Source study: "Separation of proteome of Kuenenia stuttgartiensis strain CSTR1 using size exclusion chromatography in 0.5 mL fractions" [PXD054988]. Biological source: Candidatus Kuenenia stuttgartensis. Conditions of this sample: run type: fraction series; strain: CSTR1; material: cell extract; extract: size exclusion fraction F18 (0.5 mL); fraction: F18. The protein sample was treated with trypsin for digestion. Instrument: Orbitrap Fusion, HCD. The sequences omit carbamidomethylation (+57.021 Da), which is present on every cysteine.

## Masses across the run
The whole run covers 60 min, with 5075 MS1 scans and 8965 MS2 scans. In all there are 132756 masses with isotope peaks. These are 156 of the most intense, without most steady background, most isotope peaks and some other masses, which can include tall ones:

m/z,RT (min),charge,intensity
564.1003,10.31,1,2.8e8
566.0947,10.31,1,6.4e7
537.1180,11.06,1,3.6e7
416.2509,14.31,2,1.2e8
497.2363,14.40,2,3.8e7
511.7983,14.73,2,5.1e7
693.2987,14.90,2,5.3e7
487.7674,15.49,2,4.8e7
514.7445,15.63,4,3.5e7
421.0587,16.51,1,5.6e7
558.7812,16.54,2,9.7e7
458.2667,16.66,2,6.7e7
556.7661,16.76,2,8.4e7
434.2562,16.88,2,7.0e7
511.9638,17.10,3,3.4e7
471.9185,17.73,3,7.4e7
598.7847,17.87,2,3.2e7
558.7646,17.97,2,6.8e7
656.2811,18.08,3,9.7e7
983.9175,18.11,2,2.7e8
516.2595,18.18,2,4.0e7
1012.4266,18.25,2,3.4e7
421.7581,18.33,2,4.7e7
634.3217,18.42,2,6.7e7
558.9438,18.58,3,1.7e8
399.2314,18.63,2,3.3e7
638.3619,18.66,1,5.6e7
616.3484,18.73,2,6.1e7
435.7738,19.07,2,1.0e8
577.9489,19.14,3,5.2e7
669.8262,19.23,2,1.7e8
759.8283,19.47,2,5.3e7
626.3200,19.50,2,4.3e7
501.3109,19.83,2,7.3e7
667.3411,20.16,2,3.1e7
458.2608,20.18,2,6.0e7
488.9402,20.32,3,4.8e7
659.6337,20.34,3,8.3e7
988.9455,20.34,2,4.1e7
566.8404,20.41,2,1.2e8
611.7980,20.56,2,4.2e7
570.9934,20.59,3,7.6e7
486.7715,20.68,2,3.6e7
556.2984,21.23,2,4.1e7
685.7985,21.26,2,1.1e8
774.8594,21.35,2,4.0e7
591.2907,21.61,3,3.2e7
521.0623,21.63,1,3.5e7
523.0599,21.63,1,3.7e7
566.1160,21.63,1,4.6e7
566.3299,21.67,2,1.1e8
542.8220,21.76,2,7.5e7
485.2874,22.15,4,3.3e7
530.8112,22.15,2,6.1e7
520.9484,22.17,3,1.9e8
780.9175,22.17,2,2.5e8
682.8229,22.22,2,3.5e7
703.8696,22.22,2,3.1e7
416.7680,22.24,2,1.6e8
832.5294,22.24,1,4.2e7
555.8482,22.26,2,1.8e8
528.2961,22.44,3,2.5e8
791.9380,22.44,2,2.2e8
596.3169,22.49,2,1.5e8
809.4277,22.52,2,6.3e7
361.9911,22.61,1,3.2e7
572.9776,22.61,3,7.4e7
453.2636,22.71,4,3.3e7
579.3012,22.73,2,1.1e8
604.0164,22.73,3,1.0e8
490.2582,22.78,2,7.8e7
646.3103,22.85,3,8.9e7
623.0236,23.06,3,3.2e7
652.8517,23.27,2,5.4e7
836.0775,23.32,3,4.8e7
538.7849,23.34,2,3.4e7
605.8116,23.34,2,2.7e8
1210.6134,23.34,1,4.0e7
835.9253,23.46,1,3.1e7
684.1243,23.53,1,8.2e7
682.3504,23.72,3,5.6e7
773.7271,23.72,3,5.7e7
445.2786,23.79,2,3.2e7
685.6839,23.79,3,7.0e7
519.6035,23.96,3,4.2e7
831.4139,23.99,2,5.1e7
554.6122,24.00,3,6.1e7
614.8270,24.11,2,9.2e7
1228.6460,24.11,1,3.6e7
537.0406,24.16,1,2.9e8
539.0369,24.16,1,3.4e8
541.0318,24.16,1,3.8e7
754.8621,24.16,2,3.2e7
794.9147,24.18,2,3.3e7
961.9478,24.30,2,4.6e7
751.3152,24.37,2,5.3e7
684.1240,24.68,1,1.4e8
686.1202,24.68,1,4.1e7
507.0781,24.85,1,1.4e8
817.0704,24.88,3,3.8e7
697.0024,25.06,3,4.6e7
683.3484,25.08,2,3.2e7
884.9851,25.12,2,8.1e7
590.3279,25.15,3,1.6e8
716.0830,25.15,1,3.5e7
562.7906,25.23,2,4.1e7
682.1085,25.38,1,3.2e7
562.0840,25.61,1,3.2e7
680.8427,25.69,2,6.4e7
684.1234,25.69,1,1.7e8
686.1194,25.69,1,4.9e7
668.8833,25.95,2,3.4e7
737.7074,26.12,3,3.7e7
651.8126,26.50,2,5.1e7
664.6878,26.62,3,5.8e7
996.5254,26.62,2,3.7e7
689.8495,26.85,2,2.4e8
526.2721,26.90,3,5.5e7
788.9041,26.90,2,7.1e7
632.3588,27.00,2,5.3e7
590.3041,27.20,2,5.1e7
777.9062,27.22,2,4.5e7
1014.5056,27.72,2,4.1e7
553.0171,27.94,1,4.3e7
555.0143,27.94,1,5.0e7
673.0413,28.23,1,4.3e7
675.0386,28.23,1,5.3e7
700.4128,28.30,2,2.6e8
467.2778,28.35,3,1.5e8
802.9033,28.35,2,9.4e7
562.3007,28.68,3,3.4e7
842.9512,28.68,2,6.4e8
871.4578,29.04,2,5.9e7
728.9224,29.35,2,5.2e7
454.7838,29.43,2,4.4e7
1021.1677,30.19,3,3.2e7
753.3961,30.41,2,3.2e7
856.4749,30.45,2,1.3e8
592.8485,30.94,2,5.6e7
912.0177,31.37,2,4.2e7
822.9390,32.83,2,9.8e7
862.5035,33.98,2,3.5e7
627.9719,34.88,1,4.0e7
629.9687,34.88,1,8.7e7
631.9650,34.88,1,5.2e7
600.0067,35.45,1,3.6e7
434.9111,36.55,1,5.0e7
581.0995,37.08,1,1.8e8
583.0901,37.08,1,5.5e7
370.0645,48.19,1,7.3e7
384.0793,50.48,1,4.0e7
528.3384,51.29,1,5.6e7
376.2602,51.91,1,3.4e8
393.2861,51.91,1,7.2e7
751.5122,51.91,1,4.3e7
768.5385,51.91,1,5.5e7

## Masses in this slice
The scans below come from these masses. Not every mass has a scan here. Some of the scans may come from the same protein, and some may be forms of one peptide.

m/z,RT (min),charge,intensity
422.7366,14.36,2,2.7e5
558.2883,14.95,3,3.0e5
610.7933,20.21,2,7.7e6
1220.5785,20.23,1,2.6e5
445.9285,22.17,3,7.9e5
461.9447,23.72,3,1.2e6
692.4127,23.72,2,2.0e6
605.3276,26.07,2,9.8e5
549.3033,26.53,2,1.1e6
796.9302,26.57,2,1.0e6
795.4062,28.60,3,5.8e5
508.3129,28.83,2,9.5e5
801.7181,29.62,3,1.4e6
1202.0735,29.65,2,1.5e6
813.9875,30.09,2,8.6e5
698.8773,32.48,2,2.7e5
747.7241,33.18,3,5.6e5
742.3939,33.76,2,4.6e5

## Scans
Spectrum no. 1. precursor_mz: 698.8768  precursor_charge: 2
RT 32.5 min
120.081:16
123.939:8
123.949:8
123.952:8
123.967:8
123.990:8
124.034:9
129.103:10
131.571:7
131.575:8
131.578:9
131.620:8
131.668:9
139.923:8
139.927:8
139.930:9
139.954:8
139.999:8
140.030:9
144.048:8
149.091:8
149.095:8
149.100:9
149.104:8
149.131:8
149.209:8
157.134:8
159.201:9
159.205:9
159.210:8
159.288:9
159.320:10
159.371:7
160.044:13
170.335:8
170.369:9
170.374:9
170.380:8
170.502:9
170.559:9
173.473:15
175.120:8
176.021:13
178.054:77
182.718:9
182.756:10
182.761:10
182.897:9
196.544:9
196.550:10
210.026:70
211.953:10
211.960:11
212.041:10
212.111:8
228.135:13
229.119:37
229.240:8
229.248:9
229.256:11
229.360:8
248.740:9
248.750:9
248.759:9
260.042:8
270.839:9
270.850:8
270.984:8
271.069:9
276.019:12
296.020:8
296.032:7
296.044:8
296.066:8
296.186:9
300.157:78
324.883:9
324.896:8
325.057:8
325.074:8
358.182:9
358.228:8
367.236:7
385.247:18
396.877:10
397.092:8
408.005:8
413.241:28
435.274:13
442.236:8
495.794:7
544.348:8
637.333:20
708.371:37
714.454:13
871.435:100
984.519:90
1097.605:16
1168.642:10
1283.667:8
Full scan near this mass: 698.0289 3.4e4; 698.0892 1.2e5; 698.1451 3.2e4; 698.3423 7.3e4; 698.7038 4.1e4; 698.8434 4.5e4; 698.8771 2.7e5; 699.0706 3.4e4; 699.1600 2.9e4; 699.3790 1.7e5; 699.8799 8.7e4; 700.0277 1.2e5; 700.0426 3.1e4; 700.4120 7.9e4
Proposed peptide: IDAIIYASDFLR (prob. 99%)
Peak assignments:
* 871.435 = y7
* 984.519 = y8
* 300.157 = b3
* 229.119 = b2
* 708.371 = y6
* 413.241 = b4
* 637.333 = y5
* 385.247 = a4
* 1097.605 = y9
* 120.081 = imm. F
* 435.274 = y3
* 1168.642 = y10
* 175.120 = y1
* 1283.667 = y11

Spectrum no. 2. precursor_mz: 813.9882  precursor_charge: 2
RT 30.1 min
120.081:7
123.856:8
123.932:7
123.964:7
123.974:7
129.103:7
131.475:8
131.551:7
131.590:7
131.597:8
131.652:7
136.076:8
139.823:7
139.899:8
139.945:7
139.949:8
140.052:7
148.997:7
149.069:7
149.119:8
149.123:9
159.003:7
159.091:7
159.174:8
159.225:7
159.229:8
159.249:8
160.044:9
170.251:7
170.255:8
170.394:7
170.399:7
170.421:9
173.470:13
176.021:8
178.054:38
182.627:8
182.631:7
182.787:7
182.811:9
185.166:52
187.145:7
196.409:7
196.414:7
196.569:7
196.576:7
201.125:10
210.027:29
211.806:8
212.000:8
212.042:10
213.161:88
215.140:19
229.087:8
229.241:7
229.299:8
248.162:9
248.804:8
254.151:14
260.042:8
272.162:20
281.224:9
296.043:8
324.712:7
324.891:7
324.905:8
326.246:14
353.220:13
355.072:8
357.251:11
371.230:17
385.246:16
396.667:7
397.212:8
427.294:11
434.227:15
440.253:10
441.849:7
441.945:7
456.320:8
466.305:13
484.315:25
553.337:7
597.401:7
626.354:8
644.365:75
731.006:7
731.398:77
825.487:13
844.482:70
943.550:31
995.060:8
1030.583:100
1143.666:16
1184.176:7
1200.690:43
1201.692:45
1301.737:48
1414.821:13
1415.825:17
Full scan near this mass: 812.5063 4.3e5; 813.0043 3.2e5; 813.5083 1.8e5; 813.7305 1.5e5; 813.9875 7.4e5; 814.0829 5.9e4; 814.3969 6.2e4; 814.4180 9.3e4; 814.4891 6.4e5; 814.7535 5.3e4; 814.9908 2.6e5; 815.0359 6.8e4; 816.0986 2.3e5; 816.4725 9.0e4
Proposed peptide: IVITGISVISPLGETK (prob. 99%)
Peak assignments:
* 1030.583 = y10
* 213.161 = b2
* 731.398 = y7
* 644.365 = y6
* 844.482 = y8
* 185.166 = a2
* 1301.737 = y13
* 1201.692 = y12 M+1
* 1200.690 = y12
* 943.550 = y9
* 484.315 = b5
* 272.162 = ITG internal
* 215.140 = IT internal
* 1415.825 = y14 M+1
* 371.230 = VITG internal
* 385.246 = ITGI internal
* 1143.666 = y11
* 434.227 = y4
* 326.246 = b3
* 254.151 = ITG-H2O internal
* 1414.821 = y14
* 466.305 = b5-H2O
* 427.294 = b4
* 201.125 = IS internal
* 248.162 = y2
* 397.212 = PLGE internal
* 456.320 = a5
* 626.354 = y6-H2O
* 597.401 = b6
* 129.103 = y1-H2O
* 187.145 = IT-CO internal

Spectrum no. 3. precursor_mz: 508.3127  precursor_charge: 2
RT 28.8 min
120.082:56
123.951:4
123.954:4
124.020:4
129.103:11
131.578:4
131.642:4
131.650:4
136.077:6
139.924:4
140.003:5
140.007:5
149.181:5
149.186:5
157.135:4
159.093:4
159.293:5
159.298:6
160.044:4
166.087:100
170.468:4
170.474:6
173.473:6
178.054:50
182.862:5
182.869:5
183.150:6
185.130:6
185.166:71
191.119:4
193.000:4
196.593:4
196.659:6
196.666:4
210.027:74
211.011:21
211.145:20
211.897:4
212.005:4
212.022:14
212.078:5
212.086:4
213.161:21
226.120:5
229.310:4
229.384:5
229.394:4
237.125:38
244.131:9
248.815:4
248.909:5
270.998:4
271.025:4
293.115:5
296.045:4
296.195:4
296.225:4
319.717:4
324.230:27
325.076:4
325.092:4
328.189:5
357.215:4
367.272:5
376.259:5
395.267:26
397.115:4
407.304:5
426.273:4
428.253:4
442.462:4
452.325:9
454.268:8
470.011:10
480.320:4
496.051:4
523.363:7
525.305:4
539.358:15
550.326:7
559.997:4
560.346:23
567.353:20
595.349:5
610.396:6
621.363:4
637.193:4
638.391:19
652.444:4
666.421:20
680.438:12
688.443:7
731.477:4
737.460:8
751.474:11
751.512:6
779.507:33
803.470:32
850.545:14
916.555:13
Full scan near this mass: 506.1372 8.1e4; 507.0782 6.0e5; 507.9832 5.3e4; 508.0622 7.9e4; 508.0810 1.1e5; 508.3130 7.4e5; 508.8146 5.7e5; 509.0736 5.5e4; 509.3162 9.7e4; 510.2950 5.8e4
Proposed peptide: VLDKPLLAF (prob. 99%)
Peak assignments:
* 166.087 = y1
* 185.166 = a2
* 120.082 = imm. F
* 237.125 = y2
* 779.507 = b7
* 803.470 = y7
* 324.230 = PLL internal
* 395.267 = PLLA internal
* 560.346 = y5
* 213.161 = b2
* 666.421 = b6
* 850.545 = b8
* 916.555 = y8
* 452.325 = KPLL internal
* 454.268 = LDKP internal
* 688.443 = y6
* 751.512 = a7
* 328.189 = b3
* 357.215 = LDK internal

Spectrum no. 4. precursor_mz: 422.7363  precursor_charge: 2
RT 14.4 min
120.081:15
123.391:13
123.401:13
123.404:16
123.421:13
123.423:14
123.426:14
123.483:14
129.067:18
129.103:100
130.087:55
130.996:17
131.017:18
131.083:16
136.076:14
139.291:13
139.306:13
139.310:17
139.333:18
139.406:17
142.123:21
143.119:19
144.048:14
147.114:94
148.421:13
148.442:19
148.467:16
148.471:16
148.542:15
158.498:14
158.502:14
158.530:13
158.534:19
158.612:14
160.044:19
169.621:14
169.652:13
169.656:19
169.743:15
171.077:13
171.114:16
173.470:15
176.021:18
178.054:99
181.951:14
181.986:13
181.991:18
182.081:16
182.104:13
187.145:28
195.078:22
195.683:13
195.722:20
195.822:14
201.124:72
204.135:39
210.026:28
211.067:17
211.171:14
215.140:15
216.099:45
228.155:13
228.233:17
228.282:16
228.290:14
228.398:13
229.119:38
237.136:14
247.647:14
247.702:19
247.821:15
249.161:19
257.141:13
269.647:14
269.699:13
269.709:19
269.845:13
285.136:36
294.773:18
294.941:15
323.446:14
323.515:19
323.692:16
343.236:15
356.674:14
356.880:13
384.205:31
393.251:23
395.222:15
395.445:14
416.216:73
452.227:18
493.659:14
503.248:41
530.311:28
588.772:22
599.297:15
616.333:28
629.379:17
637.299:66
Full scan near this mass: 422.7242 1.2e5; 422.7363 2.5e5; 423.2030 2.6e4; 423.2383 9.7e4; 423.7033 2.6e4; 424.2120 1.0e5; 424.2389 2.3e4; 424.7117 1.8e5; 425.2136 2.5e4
Proposed peptide: TNVHFVK (prob. 80%) / another sequence or form (prob. 20%)
Peak assignments:
* 129.103 = y1-H2O
* 147.114 = y1
* 130.087 = y1-NH3
* 216.099 = b2
* 530.311 = y4
* 393.251 = y3
* 452.227 = b4
* 629.379 = y5
* 599.297 = b5
* 120.081 = imm. F

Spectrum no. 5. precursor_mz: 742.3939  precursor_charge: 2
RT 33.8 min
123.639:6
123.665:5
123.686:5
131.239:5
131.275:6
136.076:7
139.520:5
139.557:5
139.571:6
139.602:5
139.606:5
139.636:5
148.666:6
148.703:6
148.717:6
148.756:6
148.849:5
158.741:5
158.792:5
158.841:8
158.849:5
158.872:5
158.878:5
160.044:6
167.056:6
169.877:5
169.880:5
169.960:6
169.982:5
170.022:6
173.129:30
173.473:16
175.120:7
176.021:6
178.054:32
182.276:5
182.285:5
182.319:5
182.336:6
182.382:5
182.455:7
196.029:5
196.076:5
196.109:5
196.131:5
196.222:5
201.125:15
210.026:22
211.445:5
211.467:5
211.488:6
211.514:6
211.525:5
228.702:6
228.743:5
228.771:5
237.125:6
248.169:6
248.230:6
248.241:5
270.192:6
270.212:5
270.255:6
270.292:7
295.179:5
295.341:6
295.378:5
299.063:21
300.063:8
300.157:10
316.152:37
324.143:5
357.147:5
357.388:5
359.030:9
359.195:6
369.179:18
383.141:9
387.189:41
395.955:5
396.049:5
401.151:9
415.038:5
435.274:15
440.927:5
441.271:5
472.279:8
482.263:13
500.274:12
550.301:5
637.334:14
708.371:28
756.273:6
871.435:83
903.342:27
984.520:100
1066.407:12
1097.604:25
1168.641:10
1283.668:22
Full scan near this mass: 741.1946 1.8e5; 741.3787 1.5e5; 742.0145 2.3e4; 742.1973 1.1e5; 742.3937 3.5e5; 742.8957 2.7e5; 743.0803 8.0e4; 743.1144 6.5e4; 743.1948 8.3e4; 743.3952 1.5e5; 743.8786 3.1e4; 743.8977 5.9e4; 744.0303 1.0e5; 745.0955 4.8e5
Relative to scan 1, the neutral mass is about 87.03 Da heavier. Shared peaks include scan 1's y3, y5, y6, y7, y8, y9, y10 and y11. Moved by the same mass: that scan's b2 to 316.152 (b3 here), b3 to 387.189 (b4 here), b4 to 500.274 (b5 here).
Proposed peptide: SIDAIIYASDFLR (prob. 99%)
Peak assignments:
* 984.520 = y8
* 871.435 = y7
* 387.189 = b4
* 316.152 = b3
* 173.129 = a2
* 708.371 = y6
* 1097.604 = y9
* 1283.668 = y11
* 369.179 = b4-H2O
* 201.125 = b2
* 435.274 = y3
* 637.334 = y5
* 482.263 = b5-H2O
* 500.274 = b5
* 300.157 = IDA internal
* 1168.641 = y10
* 472.279 = a5
* 136.076 = imm. Y
* 175.120 = y1
* 270.192 = y2-H2O
* 359.195 = a4
* 550.301 = y4

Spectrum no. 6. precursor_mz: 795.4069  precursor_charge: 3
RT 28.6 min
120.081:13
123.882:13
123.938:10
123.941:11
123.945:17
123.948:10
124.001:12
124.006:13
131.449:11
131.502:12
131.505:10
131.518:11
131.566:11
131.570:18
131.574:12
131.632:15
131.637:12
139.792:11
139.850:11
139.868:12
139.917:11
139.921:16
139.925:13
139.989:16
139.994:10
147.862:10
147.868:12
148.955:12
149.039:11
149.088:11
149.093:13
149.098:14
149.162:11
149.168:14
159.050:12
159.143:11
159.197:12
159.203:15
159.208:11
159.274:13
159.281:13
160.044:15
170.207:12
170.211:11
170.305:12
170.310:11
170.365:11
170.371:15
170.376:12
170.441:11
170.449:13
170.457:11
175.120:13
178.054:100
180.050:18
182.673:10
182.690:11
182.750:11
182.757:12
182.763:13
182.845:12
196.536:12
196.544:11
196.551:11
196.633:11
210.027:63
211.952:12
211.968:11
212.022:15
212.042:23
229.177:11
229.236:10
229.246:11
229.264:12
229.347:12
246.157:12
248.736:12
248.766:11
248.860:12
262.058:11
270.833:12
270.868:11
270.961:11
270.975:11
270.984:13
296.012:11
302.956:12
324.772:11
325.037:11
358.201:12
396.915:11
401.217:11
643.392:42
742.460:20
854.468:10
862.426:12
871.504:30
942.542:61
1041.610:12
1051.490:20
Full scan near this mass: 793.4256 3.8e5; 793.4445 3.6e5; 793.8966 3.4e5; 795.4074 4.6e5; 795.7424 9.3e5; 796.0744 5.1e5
Proposed peptide: VVNNSDLQETDQVAEVGNLLAR (prob. 90%)
Peak assignments:
* 942.542 = y9
* 643.392 = y6
* 871.504 = y8
* 742.460 = y7
* 175.120 = y1
* 1041.610 = y10
* 246.157 = y2

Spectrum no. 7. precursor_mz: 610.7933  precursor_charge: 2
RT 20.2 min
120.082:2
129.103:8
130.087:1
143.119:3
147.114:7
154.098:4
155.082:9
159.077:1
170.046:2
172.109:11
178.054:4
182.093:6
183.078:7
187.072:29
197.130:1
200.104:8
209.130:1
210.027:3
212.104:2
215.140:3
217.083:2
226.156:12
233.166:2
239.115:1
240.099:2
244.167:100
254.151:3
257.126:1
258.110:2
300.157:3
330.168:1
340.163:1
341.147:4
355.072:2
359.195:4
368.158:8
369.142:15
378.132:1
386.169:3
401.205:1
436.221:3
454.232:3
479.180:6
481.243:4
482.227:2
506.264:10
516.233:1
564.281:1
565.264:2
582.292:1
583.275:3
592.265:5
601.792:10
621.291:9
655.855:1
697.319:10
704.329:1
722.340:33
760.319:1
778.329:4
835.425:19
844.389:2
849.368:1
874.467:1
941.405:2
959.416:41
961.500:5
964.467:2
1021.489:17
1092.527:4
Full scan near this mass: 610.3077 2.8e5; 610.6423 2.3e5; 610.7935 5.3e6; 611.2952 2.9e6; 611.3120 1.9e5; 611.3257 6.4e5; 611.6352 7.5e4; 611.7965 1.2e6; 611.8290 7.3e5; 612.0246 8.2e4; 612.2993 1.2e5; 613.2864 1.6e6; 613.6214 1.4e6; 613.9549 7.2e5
Proposed peptide: QAGEITDFDPK (prob. 99%)
Peak assignments:
* 244.167 = y2
* 959.416 = b9-H2O
* 722.340 = y6
* 187.072 = GE internal
* 835.425 = y7
* 1021.489 = y9
* 369.142 = b4-NH3
* 226.156 = y2-H2O
* 172.109 = a2
* 601.792 = precursor-H2O^2+
* 697.319 = b7-H2O
* 506.264 = y4
* 621.291 = y5
* 200.104 = b2
* 129.103 = y1-H2O
* 368.158 = b4-H2O
* 147.114 = y1
* 183.078 = b2-NH3
* 182.093 = b2-H2O
* 479.180 = TDFD internal
* 1092.527 = y10
* 359.195 = y3
* 481.243 = b5-H2O
* 386.169 = b4
* 300.157 = GEI internal
* 215.140 = IT internal
* 583.275 = b6-NH3
* 120.082 = imm. F
* 258.110 = AGE internal
* 482.227 = b5-NH3
* 217.083 = TD internal
* 844.389 = b8-H2O
* 964.467 = y8
* 240.099 = b3-NH3
* 401.205 = GEIT internal
* 239.115 = b3-H2O
* 130.087 = y1-NH3
* 197.130 = IT-H2O internal
* 257.126 = b3
* 582.292 = b6-H2O
* 378.132 = DFD internal
* 159.077 = GE-CO internal
* 330.168 = ITD internal
* 704.329 = y6-H2O

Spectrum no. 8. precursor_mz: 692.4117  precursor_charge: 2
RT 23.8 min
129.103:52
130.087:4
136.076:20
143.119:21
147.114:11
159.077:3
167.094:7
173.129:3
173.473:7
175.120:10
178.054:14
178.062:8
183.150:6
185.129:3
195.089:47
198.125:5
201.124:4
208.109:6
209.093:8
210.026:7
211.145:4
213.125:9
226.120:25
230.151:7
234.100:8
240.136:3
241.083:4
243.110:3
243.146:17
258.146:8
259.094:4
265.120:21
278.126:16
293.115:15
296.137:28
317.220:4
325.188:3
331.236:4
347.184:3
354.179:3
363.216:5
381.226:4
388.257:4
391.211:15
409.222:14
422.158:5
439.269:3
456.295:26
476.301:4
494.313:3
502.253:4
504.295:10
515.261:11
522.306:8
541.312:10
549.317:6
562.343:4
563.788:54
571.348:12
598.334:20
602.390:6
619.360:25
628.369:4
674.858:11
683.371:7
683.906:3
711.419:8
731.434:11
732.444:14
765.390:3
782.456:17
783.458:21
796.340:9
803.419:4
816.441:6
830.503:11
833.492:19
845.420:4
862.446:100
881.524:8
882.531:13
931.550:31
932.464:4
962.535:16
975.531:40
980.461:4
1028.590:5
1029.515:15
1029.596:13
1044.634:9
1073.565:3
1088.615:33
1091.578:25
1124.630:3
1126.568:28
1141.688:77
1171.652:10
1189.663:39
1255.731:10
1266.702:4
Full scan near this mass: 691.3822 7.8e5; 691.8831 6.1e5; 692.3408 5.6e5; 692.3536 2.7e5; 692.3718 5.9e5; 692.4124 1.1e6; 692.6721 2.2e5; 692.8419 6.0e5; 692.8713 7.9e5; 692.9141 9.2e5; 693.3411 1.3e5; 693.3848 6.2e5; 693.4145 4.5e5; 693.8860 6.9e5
Proposed peptide: KNPLTVETLAGIK (prob. 99%)
Peak assignments:
* 1141.688 = y11
* 129.103 = y1-H2O
* 931.550 = y9
* 226.120 = b2-NH3
* 619.360 = b12^2+
* 243.146 = b2
* 571.348 = y11^2+
* 830.503 = y8
* 731.434 = y7
* 147.114 = y1
* 1255.731 = y12
* 1044.634 = y10
* 602.390 = y6
* 562.343 = y11-H2O^2+
* 388.257 = y4
* 317.220 = y3
* 628.369 = y12^2+
* 130.087 = y1-NH3
* 325.188 = NPL internal
* 1124.630 = b11
* 683.906 = precursor-NH3^2+

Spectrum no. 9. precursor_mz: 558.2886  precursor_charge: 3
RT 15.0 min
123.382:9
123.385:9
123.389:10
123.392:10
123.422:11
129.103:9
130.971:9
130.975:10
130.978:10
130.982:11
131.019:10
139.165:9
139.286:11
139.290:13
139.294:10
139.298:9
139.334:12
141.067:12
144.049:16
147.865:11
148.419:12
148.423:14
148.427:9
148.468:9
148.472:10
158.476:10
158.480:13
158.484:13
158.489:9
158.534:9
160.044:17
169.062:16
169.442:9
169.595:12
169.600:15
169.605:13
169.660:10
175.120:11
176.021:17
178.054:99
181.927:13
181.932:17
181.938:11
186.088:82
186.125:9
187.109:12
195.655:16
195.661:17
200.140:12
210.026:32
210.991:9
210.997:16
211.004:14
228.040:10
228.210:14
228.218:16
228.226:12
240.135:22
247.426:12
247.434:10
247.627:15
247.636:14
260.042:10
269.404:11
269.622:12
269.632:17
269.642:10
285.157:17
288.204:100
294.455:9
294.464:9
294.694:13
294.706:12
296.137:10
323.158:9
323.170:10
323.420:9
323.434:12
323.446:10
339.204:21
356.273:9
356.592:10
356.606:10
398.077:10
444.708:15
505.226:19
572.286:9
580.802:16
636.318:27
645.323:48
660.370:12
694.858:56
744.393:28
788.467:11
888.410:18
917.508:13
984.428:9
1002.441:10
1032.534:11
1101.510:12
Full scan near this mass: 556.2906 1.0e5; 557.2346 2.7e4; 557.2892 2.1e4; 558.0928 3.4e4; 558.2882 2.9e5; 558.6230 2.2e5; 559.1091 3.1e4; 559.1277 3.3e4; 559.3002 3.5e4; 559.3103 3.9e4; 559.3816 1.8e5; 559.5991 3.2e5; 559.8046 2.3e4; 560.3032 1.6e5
Proposed peptide: ANVVEQDEKEKDLR (prob. 99%)
Peak assignments:
* 288.204 = y2
* 186.088 = b2
* 694.858 = y11^2+
* 645.323 = y10^2+
* 744.393 = y12^2+
* 636.318 = y10-H2O^2+
* 285.157 = b3
* 169.062 = b2-NH3
* 580.802 = y9^2+
* 917.508 = y7
* 660.370 = y5
* 1032.534 = y8
* 788.467 = y6
* 175.120 = y1
* 572.286 = y9-NH3^2+

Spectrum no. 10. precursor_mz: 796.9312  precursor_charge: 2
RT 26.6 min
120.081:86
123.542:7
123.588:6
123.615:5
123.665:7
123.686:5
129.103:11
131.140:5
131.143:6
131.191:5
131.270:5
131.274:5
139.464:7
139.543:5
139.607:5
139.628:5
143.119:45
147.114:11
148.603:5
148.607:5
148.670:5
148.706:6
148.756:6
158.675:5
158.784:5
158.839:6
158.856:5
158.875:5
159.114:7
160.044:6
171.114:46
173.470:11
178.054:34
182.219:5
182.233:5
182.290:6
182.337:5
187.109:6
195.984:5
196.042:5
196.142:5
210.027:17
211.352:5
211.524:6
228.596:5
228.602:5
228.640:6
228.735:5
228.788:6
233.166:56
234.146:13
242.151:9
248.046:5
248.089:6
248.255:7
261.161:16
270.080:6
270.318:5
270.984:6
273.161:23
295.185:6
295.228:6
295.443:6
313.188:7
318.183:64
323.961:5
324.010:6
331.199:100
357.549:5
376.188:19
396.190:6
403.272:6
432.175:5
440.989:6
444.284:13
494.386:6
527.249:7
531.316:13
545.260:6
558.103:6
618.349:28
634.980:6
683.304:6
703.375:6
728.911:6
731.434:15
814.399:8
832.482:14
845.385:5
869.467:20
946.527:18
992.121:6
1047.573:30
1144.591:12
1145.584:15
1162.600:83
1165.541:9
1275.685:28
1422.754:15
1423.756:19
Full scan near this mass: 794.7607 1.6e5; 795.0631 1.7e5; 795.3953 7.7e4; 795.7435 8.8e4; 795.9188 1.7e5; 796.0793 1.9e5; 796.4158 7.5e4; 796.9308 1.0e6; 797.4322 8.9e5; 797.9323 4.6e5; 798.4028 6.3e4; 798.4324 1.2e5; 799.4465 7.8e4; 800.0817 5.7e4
Proposed peptide: AVFIDTNTLSSLPSK (prob. 99%)
Peak assignments:
* 331.199 = y3
* 120.081 = imm. F
* 1162.600 = y11
* 318.183 = b3
* 233.166 = FI-CO internal
* 171.114 = b2
* 143.119 = a2
* 1047.573 = y10
* 618.349 = y6
* 1275.685 = y12
* 376.188 = FID internal
* 1423.756 = y13 M+1
* 946.527 = y9
* 261.161 = FI internal
* 731.434 = y7
* 1422.754 = y13
* 1145.584 = y11-NH3
* 832.482 = y8
* 531.316 = y5
* 444.284 = y4
* 234.146 = y2
* 1144.591 = y11-H2O
* 129.103 = y1-H2O
* 147.114 = y1
* 313.188 = y3-H2O
* 703.375 = y13-NH3^2+
* 432.175 = DTNT internal

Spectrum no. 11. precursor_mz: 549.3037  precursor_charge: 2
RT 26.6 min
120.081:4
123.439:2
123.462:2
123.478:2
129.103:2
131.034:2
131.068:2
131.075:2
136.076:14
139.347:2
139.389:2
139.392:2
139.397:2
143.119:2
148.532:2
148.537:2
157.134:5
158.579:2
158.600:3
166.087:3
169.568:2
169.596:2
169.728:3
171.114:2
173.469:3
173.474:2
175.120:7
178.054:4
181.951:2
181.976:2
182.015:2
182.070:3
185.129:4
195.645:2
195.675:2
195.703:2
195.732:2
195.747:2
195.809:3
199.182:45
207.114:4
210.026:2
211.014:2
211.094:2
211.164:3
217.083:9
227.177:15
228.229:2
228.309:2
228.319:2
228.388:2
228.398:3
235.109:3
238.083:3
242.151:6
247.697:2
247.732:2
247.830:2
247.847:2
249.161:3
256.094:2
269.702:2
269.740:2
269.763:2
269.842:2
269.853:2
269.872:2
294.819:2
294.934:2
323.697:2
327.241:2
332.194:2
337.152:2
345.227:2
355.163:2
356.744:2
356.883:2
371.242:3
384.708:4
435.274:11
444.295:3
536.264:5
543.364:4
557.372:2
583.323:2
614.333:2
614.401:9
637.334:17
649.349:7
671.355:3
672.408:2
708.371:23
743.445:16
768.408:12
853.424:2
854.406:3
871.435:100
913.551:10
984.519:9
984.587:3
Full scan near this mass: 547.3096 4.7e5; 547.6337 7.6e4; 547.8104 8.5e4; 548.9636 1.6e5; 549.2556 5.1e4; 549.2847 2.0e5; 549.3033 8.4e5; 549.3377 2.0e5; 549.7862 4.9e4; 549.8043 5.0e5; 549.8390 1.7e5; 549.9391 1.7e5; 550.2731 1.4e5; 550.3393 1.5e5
Relative to scan 1, the neutral mass is about 299.15 Da lighter. Recurring here: scan 1's y1, y3, y5, y6, y7 and y8.
Proposed peptide: IIYASDFLR (prob. 99%)
Peak assignments:
* 871.435 = y7
* 199.182 = a2
* 708.371 = y6
* 637.334 = y5
* 227.177 = b2
* 136.076 = imm. Y
* 435.274 = y3
* 984.519 = y8
* 175.120 = y1
* 120.081 = imm. F
* 207.114 = YA-CO internal
* 235.109 = YA internal
* 854.406 = y7-NH3
* 853.424 = y7-H2O

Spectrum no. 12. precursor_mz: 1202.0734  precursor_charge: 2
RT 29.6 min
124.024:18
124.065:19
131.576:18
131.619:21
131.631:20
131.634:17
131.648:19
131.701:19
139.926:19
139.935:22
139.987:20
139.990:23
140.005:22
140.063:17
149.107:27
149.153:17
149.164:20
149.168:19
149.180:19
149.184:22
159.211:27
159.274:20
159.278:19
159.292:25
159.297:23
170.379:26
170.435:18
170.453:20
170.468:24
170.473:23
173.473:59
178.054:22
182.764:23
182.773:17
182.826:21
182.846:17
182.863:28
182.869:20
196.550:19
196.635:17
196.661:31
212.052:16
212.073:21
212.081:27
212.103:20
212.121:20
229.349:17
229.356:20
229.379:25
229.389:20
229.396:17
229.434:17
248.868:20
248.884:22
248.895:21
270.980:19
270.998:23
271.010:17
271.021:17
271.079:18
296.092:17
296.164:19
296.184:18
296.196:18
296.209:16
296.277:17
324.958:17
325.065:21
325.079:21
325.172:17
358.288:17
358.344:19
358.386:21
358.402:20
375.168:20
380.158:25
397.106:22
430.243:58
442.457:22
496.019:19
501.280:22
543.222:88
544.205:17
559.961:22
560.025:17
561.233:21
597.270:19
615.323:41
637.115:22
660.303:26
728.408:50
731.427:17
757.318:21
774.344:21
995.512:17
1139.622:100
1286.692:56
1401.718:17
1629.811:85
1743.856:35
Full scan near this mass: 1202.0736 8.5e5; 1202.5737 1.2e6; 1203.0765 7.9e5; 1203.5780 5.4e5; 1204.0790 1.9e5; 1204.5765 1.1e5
Proposed peptide: EGPNYVNPMDFPNTVINAPASR (prob. 90%)
Peak assignments:
* 1139.622 = y11
* 543.222 = b5-H2O
* 1629.811 = y15
* 430.243 = y4
* 1286.692 = y12
* 728.408 = y7
* 615.323 = y6
* 1743.856 = y16
* 660.303 = b6
* 380.158 = b4-H2O
* 501.280 = y5
* 561.233 = b5
* 757.318 = b7-NH3
* 774.344 = b7
* 375.168 = PNY internal
* 544.205 = b5-NH3
* 1401.718 = y13

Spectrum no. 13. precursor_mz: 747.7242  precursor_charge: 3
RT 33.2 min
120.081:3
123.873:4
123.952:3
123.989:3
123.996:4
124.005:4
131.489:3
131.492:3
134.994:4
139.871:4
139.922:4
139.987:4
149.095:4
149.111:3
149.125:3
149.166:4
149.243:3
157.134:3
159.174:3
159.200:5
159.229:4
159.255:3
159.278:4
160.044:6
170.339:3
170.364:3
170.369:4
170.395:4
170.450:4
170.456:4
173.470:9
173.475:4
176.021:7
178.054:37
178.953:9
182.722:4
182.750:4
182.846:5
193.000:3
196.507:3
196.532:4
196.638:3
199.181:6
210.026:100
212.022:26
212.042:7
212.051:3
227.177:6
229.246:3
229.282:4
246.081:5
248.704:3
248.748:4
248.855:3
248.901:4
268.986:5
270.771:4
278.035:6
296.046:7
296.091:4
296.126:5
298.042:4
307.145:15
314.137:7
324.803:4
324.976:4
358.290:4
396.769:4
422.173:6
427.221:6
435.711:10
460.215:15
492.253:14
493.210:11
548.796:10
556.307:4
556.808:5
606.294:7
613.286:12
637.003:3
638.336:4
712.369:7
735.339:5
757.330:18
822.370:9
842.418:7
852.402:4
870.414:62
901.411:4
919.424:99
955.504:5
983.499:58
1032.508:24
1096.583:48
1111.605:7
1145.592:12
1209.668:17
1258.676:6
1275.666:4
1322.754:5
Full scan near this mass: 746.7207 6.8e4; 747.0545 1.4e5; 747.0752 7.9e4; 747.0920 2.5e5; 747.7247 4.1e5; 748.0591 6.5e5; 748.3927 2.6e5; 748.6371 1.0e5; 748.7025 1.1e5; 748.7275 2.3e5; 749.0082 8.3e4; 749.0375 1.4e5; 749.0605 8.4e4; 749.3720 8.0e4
Proposed peptide: HFGVGSDGLILILPSEIADCK (prob. 99%)
Peak assignments:
* 919.424 = y8
* 870.414 = b9
* 983.499 = b10
* 1096.583 = b11
* 1032.508 = y9
* 757.330 = b8
* 1209.668 = b12
* 307.145 = y2
* 460.215 = y8^2+
* 492.253 = b10^2+
* 1145.592 = y10
* 613.286 = PSEIAD internal
* 493.210 = y4
* 548.796 = b11^2+
* 435.711 = b9^2+
* 822.370 = y7
* 606.294 = y5
* 314.137 = PSE internal
* 842.418 = a9
* 1258.676 = y11
* 227.177 = LI internal
* 422.173 = y3
* 427.221 = LPSE internal
* 199.181 = LI-CO internal
* 735.339 = y6
* 955.504 = a10
* 1322.754 = b13
* 296.126 = PSE-H2O internal
* 901.411 = y8-H2O
* 852.402 = b9-H2O
* 120.081 = imm. F

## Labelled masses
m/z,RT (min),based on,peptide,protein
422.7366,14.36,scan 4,TNVHFVK (uncertain),"DapF, if the peptide is right"
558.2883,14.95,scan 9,ANVVEQDEKEKDLR,aroB
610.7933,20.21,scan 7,QAGEITDFDPK,"3-oxoacyl-(Acyl-carrier-protein) synthase, KASII (A0A6G7GPN6)"
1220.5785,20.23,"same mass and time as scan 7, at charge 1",QAGEITDFDPK,"3-oxoacyl-(Acyl-carrier-protein) synthase, KASII (A0A6G7GPN6)"
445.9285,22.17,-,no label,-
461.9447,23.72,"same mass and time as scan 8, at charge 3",KNPLTVETLAGIK,DapF
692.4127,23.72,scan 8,KNPLTVETLAGIK,DapF
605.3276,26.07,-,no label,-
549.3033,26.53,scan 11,IIYASDFLR,"3-oxoacyl-(Acyl-carrier-protein) synthase, KASII (A0A6G7GPN6)"
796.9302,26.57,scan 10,AVFIDTNTLSSLPSK,aroB
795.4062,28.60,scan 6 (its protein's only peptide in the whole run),VVNNSDLQETDQVAEVGNLLAR,Chaperone protein TorD (Q1PZD6) (rests on one peptide)
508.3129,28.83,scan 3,VLDKPLLAF,aroB
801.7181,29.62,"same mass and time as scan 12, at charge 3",EGPNYVNPMDFPNTVINAPASR,"3-oxoacyl-(Acyl-carrier-protein) synthase, KASII (A0A6G7GPN6)"
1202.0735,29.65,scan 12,EGPNYVNPMDFPNTVINAPASR,"3-oxoacyl-(Acyl-carrier-protein) synthase, KASII (A0A6G7GPN6)"
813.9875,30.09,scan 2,IVITGISVISPLGETK,"3-oxoacyl-(Acyl-carrier-protein) synthase, KASII (A0A6G7GPN6)"
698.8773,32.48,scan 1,IDAIIYASDFLR,"3-oxoacyl-(Acyl-carrier-protein) synthase, KASII (A0A6G7GPN6)"
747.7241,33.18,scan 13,HFGVGSDGLILILPSEIADCK,DapF
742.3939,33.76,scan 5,SIDAIIYASDFLR,"3-oxoacyl-(Acyl-carrier-protein) synthase, KASII (A0A6G7GPN6)"

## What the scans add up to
- Scans 1, 2, 5, 7, 11 and 12: 6 peptides of 3-oxoacyl-(Acyl-carrier-protein) synthase, KASII (KsCSTR_20960, A0A6G7GPN6, Kuenenia stuttgartiensis). These scans cover residues 6-21, 50-60, 125-146 and 167-179 of its 412 residues.
- Scans 3, 9 and 10: 3 peptides of 3-dehydroquinate synthase (aroB, Q1PVR9, Kuenenia stuttgartiensis). These scans cover residues 163-177, 228-241 and 354-362 of its 362 residues.
- Scans 8 and 13: 2 peptides of Diaminopimelate epimerase (DapF, Q1PZ14, Kuenenia stuttgartiensis). These scans cover residues 37-57 and 90-102 of its 277 residues. Scan 4 may belong here too.